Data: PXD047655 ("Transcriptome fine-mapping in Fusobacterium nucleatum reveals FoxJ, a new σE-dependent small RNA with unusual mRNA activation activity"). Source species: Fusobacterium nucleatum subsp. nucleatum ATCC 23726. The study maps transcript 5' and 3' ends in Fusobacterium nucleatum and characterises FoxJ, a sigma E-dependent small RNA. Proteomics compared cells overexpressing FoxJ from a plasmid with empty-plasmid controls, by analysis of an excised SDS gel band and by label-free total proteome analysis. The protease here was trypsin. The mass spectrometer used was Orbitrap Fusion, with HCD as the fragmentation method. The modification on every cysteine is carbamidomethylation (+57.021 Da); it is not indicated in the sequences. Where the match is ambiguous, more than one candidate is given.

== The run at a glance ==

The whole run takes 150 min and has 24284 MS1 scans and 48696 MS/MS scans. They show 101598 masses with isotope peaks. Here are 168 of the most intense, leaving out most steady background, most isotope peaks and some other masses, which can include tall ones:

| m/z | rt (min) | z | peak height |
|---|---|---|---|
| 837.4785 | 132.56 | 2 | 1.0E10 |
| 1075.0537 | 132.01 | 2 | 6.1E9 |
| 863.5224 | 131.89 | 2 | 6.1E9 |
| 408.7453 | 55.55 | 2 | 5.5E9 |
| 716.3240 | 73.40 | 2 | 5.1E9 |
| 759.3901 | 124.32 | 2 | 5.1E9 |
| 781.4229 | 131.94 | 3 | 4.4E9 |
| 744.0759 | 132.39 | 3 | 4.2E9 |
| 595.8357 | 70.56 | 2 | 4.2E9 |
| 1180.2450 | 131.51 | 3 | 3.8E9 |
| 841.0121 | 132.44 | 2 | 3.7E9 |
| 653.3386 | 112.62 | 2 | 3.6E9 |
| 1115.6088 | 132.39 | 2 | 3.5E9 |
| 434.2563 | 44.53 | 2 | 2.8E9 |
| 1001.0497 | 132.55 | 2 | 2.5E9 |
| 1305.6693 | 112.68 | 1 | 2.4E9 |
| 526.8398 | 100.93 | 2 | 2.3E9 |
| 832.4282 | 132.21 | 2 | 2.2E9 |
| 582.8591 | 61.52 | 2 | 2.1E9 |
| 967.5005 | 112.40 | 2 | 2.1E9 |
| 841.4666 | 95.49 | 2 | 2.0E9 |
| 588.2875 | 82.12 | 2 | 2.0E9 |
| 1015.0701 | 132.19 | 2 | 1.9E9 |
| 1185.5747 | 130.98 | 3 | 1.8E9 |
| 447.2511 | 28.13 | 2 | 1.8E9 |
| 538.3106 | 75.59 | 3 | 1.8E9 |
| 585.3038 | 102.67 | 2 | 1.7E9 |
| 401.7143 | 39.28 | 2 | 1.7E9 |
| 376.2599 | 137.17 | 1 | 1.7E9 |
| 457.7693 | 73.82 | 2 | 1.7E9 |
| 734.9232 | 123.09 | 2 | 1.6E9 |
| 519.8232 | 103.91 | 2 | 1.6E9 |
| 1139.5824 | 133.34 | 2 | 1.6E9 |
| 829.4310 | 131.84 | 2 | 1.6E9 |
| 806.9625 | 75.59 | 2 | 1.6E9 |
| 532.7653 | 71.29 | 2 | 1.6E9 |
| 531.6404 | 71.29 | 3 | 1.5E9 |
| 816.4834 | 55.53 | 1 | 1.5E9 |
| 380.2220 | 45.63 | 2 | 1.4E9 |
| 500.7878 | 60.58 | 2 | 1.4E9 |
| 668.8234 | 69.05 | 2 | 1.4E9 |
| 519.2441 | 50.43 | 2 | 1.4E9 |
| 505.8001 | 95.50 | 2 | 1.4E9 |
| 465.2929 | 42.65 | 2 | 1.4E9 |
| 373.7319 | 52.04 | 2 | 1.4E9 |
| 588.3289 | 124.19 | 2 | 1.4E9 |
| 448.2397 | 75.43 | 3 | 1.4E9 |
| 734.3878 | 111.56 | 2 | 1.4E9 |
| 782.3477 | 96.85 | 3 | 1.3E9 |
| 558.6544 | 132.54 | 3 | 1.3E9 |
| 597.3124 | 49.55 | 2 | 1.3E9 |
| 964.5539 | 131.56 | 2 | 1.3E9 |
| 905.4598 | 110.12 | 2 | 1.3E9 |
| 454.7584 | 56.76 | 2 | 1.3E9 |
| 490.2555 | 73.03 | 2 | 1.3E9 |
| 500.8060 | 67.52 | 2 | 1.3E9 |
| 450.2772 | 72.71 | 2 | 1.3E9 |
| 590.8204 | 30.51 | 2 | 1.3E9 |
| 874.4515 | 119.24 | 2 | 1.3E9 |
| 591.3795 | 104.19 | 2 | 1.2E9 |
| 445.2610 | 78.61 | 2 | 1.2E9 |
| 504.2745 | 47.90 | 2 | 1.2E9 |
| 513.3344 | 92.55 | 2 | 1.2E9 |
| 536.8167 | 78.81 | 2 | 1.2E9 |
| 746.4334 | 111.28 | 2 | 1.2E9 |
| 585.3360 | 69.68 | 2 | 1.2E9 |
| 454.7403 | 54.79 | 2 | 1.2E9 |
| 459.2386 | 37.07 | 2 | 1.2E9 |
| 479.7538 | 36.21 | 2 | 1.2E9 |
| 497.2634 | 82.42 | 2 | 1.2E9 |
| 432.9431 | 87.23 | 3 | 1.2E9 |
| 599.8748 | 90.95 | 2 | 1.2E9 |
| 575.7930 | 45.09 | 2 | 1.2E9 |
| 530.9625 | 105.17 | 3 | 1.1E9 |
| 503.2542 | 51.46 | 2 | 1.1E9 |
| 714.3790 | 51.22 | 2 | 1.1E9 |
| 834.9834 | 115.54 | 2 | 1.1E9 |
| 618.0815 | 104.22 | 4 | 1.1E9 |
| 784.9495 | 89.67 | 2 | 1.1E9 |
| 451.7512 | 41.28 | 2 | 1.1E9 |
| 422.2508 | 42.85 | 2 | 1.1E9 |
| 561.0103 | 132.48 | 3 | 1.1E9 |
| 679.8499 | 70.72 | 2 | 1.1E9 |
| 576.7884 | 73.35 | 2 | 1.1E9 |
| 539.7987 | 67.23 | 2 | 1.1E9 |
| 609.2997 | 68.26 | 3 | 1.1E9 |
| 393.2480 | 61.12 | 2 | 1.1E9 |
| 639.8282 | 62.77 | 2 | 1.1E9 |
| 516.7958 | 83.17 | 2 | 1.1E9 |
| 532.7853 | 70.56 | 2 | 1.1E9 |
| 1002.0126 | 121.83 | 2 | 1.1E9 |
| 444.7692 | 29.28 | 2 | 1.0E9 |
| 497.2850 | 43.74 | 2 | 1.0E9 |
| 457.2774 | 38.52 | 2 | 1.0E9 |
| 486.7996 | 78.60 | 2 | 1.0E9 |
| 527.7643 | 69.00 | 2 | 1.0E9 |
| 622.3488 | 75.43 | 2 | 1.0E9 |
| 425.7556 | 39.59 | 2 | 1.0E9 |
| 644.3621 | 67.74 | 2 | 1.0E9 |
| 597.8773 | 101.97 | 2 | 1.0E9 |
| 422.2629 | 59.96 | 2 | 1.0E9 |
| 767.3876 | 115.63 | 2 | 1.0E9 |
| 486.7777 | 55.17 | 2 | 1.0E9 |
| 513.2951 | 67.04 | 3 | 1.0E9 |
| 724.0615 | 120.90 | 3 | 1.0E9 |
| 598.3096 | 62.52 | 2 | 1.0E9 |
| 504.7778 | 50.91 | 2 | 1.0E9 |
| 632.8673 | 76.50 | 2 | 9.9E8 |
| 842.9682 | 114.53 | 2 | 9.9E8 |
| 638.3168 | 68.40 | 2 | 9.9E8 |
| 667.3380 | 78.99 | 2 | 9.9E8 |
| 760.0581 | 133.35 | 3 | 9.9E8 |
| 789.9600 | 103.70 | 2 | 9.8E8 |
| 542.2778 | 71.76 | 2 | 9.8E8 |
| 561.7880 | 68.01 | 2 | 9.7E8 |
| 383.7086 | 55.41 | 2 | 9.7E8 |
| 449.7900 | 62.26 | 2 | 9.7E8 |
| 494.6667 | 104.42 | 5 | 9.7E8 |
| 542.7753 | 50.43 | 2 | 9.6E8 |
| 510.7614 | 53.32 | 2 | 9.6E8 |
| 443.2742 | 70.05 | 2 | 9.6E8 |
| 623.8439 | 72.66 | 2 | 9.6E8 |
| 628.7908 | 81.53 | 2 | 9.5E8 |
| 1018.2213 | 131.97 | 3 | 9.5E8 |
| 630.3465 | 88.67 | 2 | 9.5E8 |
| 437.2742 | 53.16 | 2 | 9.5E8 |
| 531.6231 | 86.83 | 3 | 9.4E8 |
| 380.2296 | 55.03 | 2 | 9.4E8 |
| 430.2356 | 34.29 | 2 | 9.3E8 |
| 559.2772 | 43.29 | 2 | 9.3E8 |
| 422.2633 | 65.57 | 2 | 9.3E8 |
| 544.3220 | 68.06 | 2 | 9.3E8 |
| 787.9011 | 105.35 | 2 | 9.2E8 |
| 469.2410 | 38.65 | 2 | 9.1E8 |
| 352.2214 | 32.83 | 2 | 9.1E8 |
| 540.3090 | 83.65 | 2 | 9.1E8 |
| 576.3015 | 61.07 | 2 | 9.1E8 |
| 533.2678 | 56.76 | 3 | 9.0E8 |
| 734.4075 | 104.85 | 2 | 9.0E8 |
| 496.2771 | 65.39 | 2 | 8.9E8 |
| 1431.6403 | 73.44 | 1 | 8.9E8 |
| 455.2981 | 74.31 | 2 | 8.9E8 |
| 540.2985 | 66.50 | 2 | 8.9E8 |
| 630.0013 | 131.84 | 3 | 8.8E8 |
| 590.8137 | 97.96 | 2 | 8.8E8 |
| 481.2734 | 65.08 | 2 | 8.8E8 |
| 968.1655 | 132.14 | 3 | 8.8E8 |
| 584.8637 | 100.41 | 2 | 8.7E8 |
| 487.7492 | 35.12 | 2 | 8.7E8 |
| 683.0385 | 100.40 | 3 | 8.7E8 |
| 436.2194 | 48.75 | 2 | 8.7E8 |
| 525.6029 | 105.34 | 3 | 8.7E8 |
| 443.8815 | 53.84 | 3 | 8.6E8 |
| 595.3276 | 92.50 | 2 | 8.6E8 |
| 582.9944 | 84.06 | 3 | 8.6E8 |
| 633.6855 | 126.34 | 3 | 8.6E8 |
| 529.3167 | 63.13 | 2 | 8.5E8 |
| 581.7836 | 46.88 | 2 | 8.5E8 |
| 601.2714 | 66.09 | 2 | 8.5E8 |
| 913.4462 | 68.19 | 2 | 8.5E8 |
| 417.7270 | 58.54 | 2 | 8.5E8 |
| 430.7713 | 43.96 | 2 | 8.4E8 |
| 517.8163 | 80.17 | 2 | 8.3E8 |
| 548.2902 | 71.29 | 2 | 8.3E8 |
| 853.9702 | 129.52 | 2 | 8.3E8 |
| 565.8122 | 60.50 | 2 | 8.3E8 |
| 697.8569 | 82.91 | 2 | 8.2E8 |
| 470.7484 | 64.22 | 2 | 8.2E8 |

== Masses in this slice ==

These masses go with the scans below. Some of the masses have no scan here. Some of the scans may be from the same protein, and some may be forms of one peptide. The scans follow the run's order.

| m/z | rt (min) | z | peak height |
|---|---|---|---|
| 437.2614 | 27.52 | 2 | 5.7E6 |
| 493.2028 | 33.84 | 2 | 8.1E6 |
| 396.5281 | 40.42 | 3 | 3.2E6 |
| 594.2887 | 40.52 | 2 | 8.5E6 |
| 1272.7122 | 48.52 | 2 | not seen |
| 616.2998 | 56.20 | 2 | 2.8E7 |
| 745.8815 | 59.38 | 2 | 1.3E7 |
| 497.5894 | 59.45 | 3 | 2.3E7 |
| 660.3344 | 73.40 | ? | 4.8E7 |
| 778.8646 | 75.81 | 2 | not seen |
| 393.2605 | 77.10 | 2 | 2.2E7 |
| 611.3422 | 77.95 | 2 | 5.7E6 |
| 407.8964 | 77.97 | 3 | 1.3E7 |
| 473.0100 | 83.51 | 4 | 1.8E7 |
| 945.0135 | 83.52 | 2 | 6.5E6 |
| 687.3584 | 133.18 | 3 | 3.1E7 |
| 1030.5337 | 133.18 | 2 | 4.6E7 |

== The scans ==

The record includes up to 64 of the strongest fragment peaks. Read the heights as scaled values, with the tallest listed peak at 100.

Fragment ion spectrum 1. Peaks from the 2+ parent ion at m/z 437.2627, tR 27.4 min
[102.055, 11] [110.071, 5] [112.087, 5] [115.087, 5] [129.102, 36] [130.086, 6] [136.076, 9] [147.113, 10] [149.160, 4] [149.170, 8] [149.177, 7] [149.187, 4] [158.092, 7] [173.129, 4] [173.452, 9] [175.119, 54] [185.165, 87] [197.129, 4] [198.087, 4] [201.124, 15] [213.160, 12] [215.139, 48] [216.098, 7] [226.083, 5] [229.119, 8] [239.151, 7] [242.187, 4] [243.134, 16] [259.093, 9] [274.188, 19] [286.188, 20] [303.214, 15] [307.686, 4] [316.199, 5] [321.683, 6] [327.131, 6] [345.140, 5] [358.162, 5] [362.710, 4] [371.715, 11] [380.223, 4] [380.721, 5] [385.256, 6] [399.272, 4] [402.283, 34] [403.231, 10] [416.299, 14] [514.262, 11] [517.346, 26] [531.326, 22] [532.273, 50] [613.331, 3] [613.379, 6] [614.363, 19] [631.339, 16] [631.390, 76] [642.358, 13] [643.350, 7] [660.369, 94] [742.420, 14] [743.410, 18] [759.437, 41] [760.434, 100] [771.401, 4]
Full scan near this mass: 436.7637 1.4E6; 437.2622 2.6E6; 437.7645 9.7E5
Peak identities:
102.055 → imm. E
112.087 → imm. R-17
158.092 → y1-17
175.119 → y1
198.087 → int(NT-18)
215.139 → a2
216.098 → int(NT)
242.187 → int(LK)
243.134 → b2
286.188 → y2-17
303.214 → y2
307.686 → y5-17^2+
316.199 → y5^2+
327.131 → int(ENT-18)
345.140 → int(ENT)
371.715 → y6-18^2+
380.721 → y6^2+
399.272 → y3-17
416.299 → y3
517.346 → y4
613.379 → y5-18
614.363 → y5-17
631.390 → y5
742.420 → y6-18
743.410 → y6-17
760.434 → y6
Rank 1: IENTLKR
Chance of being right: 90%
Runners-up: LENTIKR (5%)
The I/L forms fit the peaks equally well.
Protein: Cysteine--tRNA ligase (cysS, Q8RIK9)
Probably co-isolated: IVEEVRK (2+, m/z 436.76): y1 147.113, b2 213.160, y3 402.283, y4 531.326, y5 660.369, y6 759.437

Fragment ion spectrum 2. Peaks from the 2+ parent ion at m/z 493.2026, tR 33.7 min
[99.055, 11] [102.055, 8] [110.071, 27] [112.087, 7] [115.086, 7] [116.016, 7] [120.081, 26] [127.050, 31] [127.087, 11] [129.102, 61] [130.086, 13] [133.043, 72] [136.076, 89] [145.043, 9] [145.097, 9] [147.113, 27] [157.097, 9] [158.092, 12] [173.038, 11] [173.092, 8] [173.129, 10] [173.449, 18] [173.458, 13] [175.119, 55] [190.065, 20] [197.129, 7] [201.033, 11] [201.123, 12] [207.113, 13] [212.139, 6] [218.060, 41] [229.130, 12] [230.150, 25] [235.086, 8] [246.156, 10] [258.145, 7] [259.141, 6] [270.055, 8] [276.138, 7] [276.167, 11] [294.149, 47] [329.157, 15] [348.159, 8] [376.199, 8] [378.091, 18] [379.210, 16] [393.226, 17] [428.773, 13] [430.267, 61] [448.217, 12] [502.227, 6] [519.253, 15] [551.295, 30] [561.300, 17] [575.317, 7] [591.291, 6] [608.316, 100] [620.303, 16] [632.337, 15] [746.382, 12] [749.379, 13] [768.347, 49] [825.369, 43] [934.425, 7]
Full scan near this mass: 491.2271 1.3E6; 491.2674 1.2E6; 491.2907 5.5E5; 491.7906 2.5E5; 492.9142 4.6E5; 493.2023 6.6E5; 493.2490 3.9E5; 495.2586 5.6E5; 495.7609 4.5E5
Peak identities:
112.087 → imm. R-17
120.081 → imm. F
133.043 → a1
158.092 → y1-17
175.119 → y1
190.065 → a2
218.060 → b2
229.130 → y2-17
246.156 → y2
376.199 → y3-17
378.091 → b3
393.226 → y3
551.295 → y5
591.291 → y6-17
608.316 → y6
768.347 → y7
825.369 → y8
Rank 1: CGCGGTFAR
Chance of being right: 99%
Protein: a variant or close relative of Cysteine--tRNA ligase (cysS, Q8RIK9)

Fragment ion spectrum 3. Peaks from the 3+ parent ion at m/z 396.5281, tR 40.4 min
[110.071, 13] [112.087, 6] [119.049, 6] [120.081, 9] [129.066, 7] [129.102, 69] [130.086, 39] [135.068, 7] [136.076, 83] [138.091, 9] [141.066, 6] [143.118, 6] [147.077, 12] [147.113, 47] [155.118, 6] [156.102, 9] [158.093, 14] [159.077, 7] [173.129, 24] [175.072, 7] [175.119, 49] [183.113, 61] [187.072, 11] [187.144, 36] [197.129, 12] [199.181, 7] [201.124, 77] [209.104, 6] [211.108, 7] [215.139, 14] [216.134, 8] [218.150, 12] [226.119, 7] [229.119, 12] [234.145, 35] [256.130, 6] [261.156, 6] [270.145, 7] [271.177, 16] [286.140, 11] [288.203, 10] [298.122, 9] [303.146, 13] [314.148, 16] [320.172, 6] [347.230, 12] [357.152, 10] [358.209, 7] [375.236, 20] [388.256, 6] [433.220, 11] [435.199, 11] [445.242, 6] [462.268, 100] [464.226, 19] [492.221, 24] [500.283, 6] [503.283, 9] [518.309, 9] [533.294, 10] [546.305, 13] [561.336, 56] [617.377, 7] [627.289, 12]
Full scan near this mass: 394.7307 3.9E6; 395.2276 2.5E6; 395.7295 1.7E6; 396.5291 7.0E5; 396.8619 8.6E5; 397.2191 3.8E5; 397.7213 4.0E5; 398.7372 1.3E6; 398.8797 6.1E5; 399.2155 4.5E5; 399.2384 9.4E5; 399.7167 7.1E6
Peak identities:
112.087 → imm. R-17
129.102 → y1-18
130.086 → y1-17
136.076 → imm. Y
147.113 → y1
216.134 → y2-18
234.145 → y2
303.146 → b2-17
320.172 → b2
347.230 → y3
435.199 → b3
464.226 → a4
492.221 → b4
533.294 → y5
Rank 1: YRDGYGELSK
Chance of being right: 99%
Protein: Cysteine--tRNA ligase (cysS, Q8RIK9)

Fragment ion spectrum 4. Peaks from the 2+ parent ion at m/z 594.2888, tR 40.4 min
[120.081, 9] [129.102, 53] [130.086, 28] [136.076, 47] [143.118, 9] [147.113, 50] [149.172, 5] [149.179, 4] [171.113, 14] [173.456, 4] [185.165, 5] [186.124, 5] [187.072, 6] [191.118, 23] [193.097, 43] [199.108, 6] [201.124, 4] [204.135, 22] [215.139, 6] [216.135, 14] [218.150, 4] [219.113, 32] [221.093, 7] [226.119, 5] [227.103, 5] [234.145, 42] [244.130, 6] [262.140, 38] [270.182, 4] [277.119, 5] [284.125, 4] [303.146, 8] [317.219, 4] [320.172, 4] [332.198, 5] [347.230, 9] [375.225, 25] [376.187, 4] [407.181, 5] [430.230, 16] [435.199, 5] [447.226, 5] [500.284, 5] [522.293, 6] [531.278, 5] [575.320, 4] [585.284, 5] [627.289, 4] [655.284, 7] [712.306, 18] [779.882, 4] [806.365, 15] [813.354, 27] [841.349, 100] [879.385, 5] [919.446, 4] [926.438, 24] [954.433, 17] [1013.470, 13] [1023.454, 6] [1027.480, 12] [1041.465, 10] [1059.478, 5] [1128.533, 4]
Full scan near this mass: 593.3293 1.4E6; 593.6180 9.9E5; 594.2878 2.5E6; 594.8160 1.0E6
The same neutral mass as scan 3, in a different charge state and at about the same time. The peaks in common include that scan's b2, b3, y1, y2 and y3.
Peak identities:
129.102 → y1-18
130.086 → y1-17
136.076 → imm. Y
147.113 → y1
187.072 → int(GE)
193.097 → int(GY-28)
201.124 → int(LS)
216.135 → y2-18
221.093 → int(GY)
234.145 → y2
303.146 → b2-17
320.172 → b2
347.230 → y3
435.199 → b3
585.284 → precursor-18^2+
627.289 → a5
655.284 → b5
712.306 → b6
813.354 → a7
841.349 → b7
926.438 → a8
954.433 → b8
1013.470 → a9
1023.454 → b9-18
1041.465 → b9
Rank 1: YRDGYGELSK
Chance of being right: 99%
Protein: Cysteine--tRNA ligase (cysS, Q8RIK9)

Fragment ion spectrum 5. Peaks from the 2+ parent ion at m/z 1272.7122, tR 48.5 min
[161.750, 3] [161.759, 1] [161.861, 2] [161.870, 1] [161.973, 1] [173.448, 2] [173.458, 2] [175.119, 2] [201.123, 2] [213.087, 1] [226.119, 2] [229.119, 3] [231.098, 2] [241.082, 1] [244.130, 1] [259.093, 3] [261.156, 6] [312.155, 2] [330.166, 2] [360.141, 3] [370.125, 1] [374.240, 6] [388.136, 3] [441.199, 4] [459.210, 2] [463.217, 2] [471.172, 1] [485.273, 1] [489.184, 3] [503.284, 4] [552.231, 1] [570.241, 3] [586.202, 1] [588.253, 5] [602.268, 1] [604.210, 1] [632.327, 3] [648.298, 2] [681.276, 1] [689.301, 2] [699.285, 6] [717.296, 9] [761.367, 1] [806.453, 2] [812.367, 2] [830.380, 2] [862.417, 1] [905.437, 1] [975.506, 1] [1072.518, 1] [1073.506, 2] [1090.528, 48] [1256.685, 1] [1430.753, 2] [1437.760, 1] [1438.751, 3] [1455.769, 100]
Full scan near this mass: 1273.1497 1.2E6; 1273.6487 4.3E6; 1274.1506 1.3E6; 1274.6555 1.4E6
Peak identities: -
Rank 1: not identified

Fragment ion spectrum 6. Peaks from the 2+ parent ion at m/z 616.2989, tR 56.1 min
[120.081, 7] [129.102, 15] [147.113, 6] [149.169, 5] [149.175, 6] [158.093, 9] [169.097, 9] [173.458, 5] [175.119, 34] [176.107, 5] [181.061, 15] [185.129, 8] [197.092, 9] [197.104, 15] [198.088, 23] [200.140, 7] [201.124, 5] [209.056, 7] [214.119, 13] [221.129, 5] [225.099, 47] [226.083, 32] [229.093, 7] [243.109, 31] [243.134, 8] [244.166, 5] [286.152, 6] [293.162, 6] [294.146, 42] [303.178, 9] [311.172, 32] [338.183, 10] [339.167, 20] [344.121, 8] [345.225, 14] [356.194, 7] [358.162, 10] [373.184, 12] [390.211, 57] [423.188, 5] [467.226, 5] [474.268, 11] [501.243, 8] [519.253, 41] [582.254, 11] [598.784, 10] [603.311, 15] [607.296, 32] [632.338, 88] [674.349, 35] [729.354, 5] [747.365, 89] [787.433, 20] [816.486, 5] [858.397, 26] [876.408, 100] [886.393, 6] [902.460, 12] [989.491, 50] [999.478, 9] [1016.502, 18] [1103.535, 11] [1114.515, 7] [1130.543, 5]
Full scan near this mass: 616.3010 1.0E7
Peak identities:
158.093 → y1-17
175.119 → y1
225.099 → b2-18
226.083 → b2-17
243.109 → b2
243.134 → int(IE)
286.152 → y3-17
303.178 → y3
338.183 → b3-18
339.167 → b3-17
356.194 → b3
358.162 → int(IED)
373.184 → y4-17
390.211 → y4
467.226 → b4-18
501.243 → y5-18
519.253 → y5
582.254 → b5-18
607.296 → precursor-18^2+
632.338 → y6
729.354 → y7-18
747.365 → y7
858.397 → y8-18
876.408 → y8
989.491 → y9
1103.535 → y10
Rank 1: QNIEDLESGAR
Chance of being right: 99%
Protein: Cysteine--tRNA ligase (cysS, Q8RIK9)

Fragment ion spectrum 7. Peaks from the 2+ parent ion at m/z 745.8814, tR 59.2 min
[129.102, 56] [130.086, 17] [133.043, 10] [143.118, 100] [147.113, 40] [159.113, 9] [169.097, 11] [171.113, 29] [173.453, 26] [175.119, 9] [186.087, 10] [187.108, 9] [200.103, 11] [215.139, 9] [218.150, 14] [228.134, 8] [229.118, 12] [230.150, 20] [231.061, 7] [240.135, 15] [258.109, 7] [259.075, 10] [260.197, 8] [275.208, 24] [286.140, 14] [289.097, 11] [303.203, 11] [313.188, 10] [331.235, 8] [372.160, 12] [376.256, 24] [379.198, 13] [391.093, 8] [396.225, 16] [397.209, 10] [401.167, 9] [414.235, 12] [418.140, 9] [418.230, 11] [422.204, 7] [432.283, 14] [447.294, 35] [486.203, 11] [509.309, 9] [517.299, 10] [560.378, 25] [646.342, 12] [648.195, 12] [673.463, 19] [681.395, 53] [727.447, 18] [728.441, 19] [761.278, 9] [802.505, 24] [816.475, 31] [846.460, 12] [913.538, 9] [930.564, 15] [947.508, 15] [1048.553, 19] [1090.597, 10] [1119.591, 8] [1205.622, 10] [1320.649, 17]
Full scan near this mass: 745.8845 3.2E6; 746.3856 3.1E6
Peak identities:
129.102 → y1-18
130.086 → y1-17
133.043 → imm. C(cam)
143.118 → a2
147.113 → y1
171.113 → b2
275.208 → y2
286.140 → b3
376.256 → y3
391.093 → int(DDC)
401.167 → b4
418.140 → int(CQE)
447.294 → y4
560.378 → y5
673.463 → y6
802.505 → y7
913.538 → y8-17
930.564 → y8
1090.597 → y9
1205.622 → y10
1320.649 → y11
Rank 1: GIDDCQELLATKK
Chance of being right: 99%
Protein: Cysteine--tRNA ligase (cysS, Q8RIK9)

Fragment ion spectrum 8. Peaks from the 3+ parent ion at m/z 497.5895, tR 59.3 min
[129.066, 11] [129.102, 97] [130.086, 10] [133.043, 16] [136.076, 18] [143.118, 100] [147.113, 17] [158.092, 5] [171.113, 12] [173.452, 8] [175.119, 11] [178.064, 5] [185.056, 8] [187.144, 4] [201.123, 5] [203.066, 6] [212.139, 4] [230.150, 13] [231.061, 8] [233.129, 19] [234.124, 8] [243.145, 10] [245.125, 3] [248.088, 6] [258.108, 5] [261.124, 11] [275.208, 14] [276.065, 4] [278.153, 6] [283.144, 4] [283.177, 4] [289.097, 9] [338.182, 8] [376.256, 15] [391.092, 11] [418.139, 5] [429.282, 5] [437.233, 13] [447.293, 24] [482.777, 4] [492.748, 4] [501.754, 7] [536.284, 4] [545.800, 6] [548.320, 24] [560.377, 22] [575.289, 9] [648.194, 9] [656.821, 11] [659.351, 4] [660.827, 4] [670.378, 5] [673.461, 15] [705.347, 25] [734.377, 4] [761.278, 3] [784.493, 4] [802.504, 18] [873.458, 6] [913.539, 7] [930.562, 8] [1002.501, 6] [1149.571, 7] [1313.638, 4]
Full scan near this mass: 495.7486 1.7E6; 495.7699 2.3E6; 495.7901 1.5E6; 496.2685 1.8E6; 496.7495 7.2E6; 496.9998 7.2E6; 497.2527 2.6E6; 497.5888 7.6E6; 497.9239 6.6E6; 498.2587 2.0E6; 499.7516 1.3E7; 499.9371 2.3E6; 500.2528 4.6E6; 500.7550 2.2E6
Same neutral mass as scan 7, in a different charge state and at about the same time. The peaks in common include that scan's y1, y2, y3, y4, y5, y6, y7 and y8.
Peak identities:
129.102 → y1-18
130.086 → y1-17
133.043 → imm. C(cam)
143.118 → a2
147.113 → y1
171.113 → b2
275.208 → y2
376.256 → y3
391.092 → int(DDC)
418.139 → int(CQE)
429.282 → y4-18
447.293 → y4
545.800 → y9^2+
560.377 → y5
660.827 → y11^2+
673.461 → y6
784.493 → y7-18
802.504 → y7
913.539 → y8-17
930.562 → y8
Rank 1: GIDDCQELLATKK
Chance of being right: 99%
Protein: Cysteine--tRNA ligase (cysS, Q8RIK9)

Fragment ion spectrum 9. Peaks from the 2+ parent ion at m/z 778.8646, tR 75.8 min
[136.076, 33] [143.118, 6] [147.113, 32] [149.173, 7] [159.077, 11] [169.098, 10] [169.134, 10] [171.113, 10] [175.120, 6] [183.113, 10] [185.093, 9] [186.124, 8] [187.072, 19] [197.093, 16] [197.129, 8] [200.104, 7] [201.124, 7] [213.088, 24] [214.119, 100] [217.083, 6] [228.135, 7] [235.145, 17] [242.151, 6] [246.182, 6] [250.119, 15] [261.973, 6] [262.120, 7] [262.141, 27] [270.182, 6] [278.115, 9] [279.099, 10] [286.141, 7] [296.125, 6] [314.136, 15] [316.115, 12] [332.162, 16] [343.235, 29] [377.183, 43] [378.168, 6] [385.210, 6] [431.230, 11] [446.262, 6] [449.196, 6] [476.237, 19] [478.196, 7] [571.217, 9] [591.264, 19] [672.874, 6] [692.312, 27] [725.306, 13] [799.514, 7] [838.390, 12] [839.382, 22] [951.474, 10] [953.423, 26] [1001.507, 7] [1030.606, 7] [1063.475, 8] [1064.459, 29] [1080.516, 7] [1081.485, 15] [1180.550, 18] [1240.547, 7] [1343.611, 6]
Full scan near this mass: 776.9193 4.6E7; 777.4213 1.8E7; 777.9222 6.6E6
Peak identities:
136.076 → imm. Y
147.113 → y1
186.124 → a2
197.093 → b2-17
214.119 → b2
217.083 → int(TD)
228.135 → int(VQ)
250.119 → int(NY-28)
262.120 → int(NF)
262.141 → y2
278.115 → int(NY)
377.183 → b3
476.237 → y4
478.196 → int(NFTD)
591.264 → y5
692.312 → y6
839.382 → y7
953.423 → y8
1343.611 → y11
Rank 1: VNYVQNFTDVDDK
Chance of being right: 99%
Protein: Cysteine--tRNA ligase (cysS, Q8RIK9)

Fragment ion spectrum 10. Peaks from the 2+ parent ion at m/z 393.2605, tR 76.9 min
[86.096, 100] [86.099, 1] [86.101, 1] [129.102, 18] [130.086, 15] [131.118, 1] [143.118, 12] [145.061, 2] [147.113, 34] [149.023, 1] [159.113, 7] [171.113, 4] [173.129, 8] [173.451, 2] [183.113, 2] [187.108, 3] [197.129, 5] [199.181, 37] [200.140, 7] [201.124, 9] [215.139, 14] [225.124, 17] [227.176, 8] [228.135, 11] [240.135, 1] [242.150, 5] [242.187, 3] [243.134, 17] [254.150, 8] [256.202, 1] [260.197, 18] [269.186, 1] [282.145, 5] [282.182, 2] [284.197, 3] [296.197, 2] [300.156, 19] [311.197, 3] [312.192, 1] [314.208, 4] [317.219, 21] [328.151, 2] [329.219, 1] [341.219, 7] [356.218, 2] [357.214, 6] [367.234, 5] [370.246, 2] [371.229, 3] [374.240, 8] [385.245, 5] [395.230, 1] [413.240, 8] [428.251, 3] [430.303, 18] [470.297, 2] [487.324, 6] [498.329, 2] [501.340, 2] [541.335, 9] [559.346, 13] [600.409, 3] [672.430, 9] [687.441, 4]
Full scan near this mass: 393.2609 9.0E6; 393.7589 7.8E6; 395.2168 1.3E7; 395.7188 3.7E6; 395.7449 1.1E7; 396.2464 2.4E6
Peak identities:
86.096 → imm. L/I
129.102 → y1-18
130.086 → y1-17
143.118 → int(LG-28)
147.113 → y1
171.113 → int(LG)
199.181 → a2
215.139 → int(LE-28)
225.124 → int(LE-18)
227.176 → b2
242.187 → y2-18
243.134 → int(LE)
260.197 → y2
282.145 → int(ELG-18)
284.197 → int(LGI)
300.156 → int(ELG)
317.219 → y3
356.218 → b3
413.240 → int(LELG)
430.303 → y4
541.335 → y5-18
559.346 → y5
672.430 → y6
Rank 1: LLELGIK
Chance of being right: 85%
Runners-up: IIELGLK (5%); LIELGLK (5%)
The I/L forms fit the peaks equally well.
Protein: Cysteine--tRNA ligase (cysS, Q8RIK9)

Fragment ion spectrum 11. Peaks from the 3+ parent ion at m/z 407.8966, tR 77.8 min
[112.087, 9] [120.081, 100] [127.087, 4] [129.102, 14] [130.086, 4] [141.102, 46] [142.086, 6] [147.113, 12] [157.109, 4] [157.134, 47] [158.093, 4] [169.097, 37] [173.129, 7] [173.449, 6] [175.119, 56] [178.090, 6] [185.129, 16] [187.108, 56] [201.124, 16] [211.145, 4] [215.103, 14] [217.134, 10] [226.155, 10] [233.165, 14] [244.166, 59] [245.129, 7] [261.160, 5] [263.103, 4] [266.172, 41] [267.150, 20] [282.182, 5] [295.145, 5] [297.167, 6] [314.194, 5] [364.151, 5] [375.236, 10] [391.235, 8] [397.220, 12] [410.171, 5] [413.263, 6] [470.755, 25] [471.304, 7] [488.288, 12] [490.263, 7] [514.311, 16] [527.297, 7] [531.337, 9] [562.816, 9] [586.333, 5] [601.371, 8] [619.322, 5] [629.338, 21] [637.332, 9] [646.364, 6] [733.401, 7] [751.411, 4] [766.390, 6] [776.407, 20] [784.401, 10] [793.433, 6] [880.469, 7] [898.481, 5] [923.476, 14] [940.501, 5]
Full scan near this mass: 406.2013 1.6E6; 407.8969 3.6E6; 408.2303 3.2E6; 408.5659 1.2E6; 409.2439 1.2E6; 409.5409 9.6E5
Peak identities:
112.087 → imm. R-17
120.081 → imm. F
141.102 → a2
157.109 → y1-18
157.134 → int(AI-28)
158.093 → y1-17
169.097 → b2
173.129 → int(TV-28)
175.119 → y1
185.129 → int(AI)
201.124 → int(TV)
233.165 → int(IF-28)
261.160 → int(IF)
263.103 → int(FD)
266.172 → y4^2+
267.150 → int(FF-28)
282.182 → b3
295.145 → int(FF)
314.194 → y2-17
364.151 → int(FDT)
397.220 → y6^2+
410.171 → int(FFD)
413.263 → y3-17
470.755 → y7^2+
514.311 → y4-17
527.297 → y8^2+
531.337 → y4
562.816 → y9^2+
629.338 → y5-17
646.364 → y5
776.407 → y6-17
793.433 → y6
923.476 → y7-17
940.501 → y7
Rank 1: PAIFFDTVRR
Chance of being right: 99%
Protein: Cysteine--tRNA ligase (cysS, Q8RIK9)

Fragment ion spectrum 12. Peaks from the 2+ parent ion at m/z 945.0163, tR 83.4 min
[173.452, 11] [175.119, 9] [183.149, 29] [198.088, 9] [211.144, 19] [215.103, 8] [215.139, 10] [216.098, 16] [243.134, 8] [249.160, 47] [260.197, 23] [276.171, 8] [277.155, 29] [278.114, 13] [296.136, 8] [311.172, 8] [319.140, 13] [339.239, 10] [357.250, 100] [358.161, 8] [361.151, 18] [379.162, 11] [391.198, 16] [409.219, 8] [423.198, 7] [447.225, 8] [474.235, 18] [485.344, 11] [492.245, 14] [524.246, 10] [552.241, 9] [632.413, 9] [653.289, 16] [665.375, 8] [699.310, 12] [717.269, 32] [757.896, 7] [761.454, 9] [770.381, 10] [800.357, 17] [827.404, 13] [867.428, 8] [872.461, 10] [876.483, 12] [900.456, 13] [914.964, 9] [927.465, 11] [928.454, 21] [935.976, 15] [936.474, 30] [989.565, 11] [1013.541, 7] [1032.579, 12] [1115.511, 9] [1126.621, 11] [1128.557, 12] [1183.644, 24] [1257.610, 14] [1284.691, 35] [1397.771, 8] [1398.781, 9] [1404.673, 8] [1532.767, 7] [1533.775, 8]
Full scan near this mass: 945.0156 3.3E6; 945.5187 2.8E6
Peak identities:
183.149 → int(PL-28)
198.088 → int(NT-18)
211.144 → int(PL)
215.139 → int(TL)
216.098 → int(NT)
249.160 → a2
260.197 → y2
276.171 → int(FK)
277.155 → b2
278.114 → int(YN)
296.136 → int(TGH)
339.239 → y3-18
357.250 → y3
358.161 → int(LDE)
361.151 → int(YNT-18)
379.162 → int(YNT)
391.198 → b3
409.219 → int(LTGH)
423.198 → int(GHLD)
474.235 → b4-18
485.344 → y4
492.245 → b4
632.413 → y5
761.454 → y6
872.461 → a8
876.483 → y7
900.456 → b8
989.565 → y8
1013.541 → b9
1126.621 → y9
1128.557 → b10
1183.644 → y10
1257.610 → b11
1284.691 → y11
1397.771 → y12
1398.781 → y12 13C
1404.673 → b12
1532.767 → b13
1533.775 → b13 13C
Rank 1: IYNTLTGHLDEFKPLK
Chance of being right: 99%
Protein: Cysteine--tRNA ligase (cysS, Q8RIK9)

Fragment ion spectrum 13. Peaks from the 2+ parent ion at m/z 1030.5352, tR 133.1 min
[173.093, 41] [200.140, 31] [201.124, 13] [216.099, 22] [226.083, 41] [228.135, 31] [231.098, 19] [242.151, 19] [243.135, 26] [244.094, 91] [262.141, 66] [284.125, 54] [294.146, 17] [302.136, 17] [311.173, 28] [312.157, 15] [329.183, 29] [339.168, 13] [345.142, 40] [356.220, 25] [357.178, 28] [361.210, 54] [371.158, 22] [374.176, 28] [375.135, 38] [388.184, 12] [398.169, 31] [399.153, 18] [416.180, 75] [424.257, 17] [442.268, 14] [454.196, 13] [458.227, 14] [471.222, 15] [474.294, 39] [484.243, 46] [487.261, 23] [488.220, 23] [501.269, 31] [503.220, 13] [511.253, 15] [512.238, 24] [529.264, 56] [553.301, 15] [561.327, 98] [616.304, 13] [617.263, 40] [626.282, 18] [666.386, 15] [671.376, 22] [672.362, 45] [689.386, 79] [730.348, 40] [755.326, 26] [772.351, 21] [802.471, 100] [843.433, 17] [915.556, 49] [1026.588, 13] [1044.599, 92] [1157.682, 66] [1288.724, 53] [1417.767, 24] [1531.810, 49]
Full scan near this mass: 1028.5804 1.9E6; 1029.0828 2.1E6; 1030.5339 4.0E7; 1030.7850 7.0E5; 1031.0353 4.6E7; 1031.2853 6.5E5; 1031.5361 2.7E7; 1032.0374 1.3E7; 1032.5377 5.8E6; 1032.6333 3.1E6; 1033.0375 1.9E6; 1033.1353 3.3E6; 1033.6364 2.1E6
Peak identities:
173.093 → b2
200.140 → int(NI-28)
201.124 → int(SL)
216.099 → int(QS)
226.083 → int(EN-18)
228.135 → int(NI)
231.098 → int(TE)
242.151 → int(IQ)
243.135 → int(IE)
244.094 → int(EN)
262.141 → y2
284.125 → b3-18
302.136 → b3
311.173 → int(IQS-18)
329.183 → int(IQS)
339.168 → int(ENI-18)
345.142 → int(TEN)
356.220 → int(IEI)
357.178 → int(ENI)
361.210 → y3
374.176 → int(EMI)
375.135 → int(NEM)
388.184 → a4
398.169 → b4-18
399.153 → b4-17
416.180 → b4
442.268 → int(IIQS)
458.227 → int(TENI)
471.222 → int(ENIN)
474.294 → y4
487.261 → int(MIEI)
488.220 → int(INEM)
501.269 → a5
503.220 → int(EMIE)
511.253 → b5-18
512.238 → b5-17
529.264 → b5
561.327 → y5
626.282 → b6-17
671.376 → y6-18
672.362 → y6-17
689.386 → y6
755.326 → b7-17
772.351 → b7
802.471 → y7
915.556 → y8
1026.588 → y9-18
1044.599 → y9
1157.682 → y10
1288.724 → y11
1417.767 → y12
1531.810 → y13
Rank 1: ATENINEMIEIIQSLVDK
Chance of being right: 99%
Protein: Cysteine--tRNA ligase (cysS, Q8RIK9)

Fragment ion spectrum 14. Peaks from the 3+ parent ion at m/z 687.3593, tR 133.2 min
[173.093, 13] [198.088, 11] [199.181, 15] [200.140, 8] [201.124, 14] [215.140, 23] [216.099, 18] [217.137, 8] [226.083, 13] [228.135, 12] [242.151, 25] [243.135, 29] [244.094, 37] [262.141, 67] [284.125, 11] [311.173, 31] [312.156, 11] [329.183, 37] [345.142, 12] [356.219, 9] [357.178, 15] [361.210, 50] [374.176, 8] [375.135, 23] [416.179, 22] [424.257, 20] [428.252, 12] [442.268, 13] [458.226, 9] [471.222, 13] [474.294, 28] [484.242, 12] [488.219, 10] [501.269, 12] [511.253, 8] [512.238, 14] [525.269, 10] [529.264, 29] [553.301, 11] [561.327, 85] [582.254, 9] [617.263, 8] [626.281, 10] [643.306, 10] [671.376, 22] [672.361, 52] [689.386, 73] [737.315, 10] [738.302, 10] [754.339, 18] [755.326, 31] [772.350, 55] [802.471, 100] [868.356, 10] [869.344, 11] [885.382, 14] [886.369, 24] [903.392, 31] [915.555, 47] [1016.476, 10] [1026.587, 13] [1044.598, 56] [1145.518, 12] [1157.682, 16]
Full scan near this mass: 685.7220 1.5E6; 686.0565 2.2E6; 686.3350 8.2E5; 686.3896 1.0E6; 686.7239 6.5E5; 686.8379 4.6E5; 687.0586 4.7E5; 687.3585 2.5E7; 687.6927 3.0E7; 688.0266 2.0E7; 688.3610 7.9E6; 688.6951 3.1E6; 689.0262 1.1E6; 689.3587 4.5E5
The same neutral mass as scan 13, in a different charge state and at about the same time. The peaks in common include scan 13's y3, y4, y5, y6, y7, y8, y9 and y10.
Peak identities:
173.093 → b2
198.088 → int(QS-18)
200.140 → int(NI-28)
201.124 → int(SL)
215.140 → int(IE-28)
216.099 → int(QS)
226.083 → int(EN-18)
228.135 → int(NI)
242.151 → int(IQ)
243.135 → int(IE)
244.094 → int(EN)
262.141 → y2
284.125 → b3-18
311.173 → int(IQS-18)
329.183 → int(IQS)
345.142 → int(TEN)
356.219 → int(IEI)
357.178 → int(ENI)
361.210 → y3
374.176 → int(EMI)
375.135 → int(NEM)
416.179 → b4
428.252 → int(QSLV)
442.268 → int(IIQS)
458.226 → int(TENI)
471.222 → int(ENIN)
474.294 → y4
488.219 → int(INEM)
501.269 → a5
511.253 → b5-18
512.238 → b5-17
529.264 → b5
561.327 → y5
626.281 → b6-17
643.306 → b6
671.376 → y6-18
672.361 → y6-17
689.386 → y6
754.339 → b7-18
755.326 → b7-17
772.350 → b7
802.471 → y7
885.382 → b8-18
886.369 → b8-17
903.392 → b8
915.555 → y8
1016.476 → b9
1026.587 → y9-18
1044.598 → y9
1145.518 → b10
1157.682 → y10
Rank 1: ATENINEMIEIIQSLVDK
Chance of being right: 99%
Protein: Cysteine--tRNA ligase (cysS, Q8RIK9)

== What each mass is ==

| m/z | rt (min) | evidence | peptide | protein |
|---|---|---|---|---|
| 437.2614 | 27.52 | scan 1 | IENTLKR | cysS |
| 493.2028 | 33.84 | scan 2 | CGCGGTFAR | a variant or close relative of cysS |
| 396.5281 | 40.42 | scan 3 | YRDGYGELSK | cysS |
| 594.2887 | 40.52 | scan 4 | YRDGYGELSK | cysS |
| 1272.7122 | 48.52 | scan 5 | unknown | - |
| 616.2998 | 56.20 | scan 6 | QNIEDLESGAR | cysS |
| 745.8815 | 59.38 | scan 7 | GIDDCQELLATKK | cysS |
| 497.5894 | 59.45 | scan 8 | GIDDCQELLATKK | cysS |
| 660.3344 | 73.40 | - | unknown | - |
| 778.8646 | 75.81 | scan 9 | VNYVQNFTDVDDK | cysS |
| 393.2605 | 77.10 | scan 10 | LLELGIK | cysS |
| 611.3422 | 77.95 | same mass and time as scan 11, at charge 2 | PAIFFDTVRR | cysS |
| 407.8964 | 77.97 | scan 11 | PAIFFDTVRR | cysS |
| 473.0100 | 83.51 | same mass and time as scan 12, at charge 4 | IYNTLTGHLDEFKPLK | cysS |
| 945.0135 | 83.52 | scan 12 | IYNTLTGHLDEFKPLK | cysS |
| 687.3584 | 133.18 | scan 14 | ATENINEMIEIIQSLVDK | cysS |
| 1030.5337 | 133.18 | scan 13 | ATENINEMIEIIQSLVDK | cysS |

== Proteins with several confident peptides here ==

- Scans 1, 2, 3, 4, 6, 7, 8, 9, 10, 11, 12, 13 and 14: 10 peptides of Cysteine--tRNA ligase (cysS, Q8RIK9) or of its close relatives.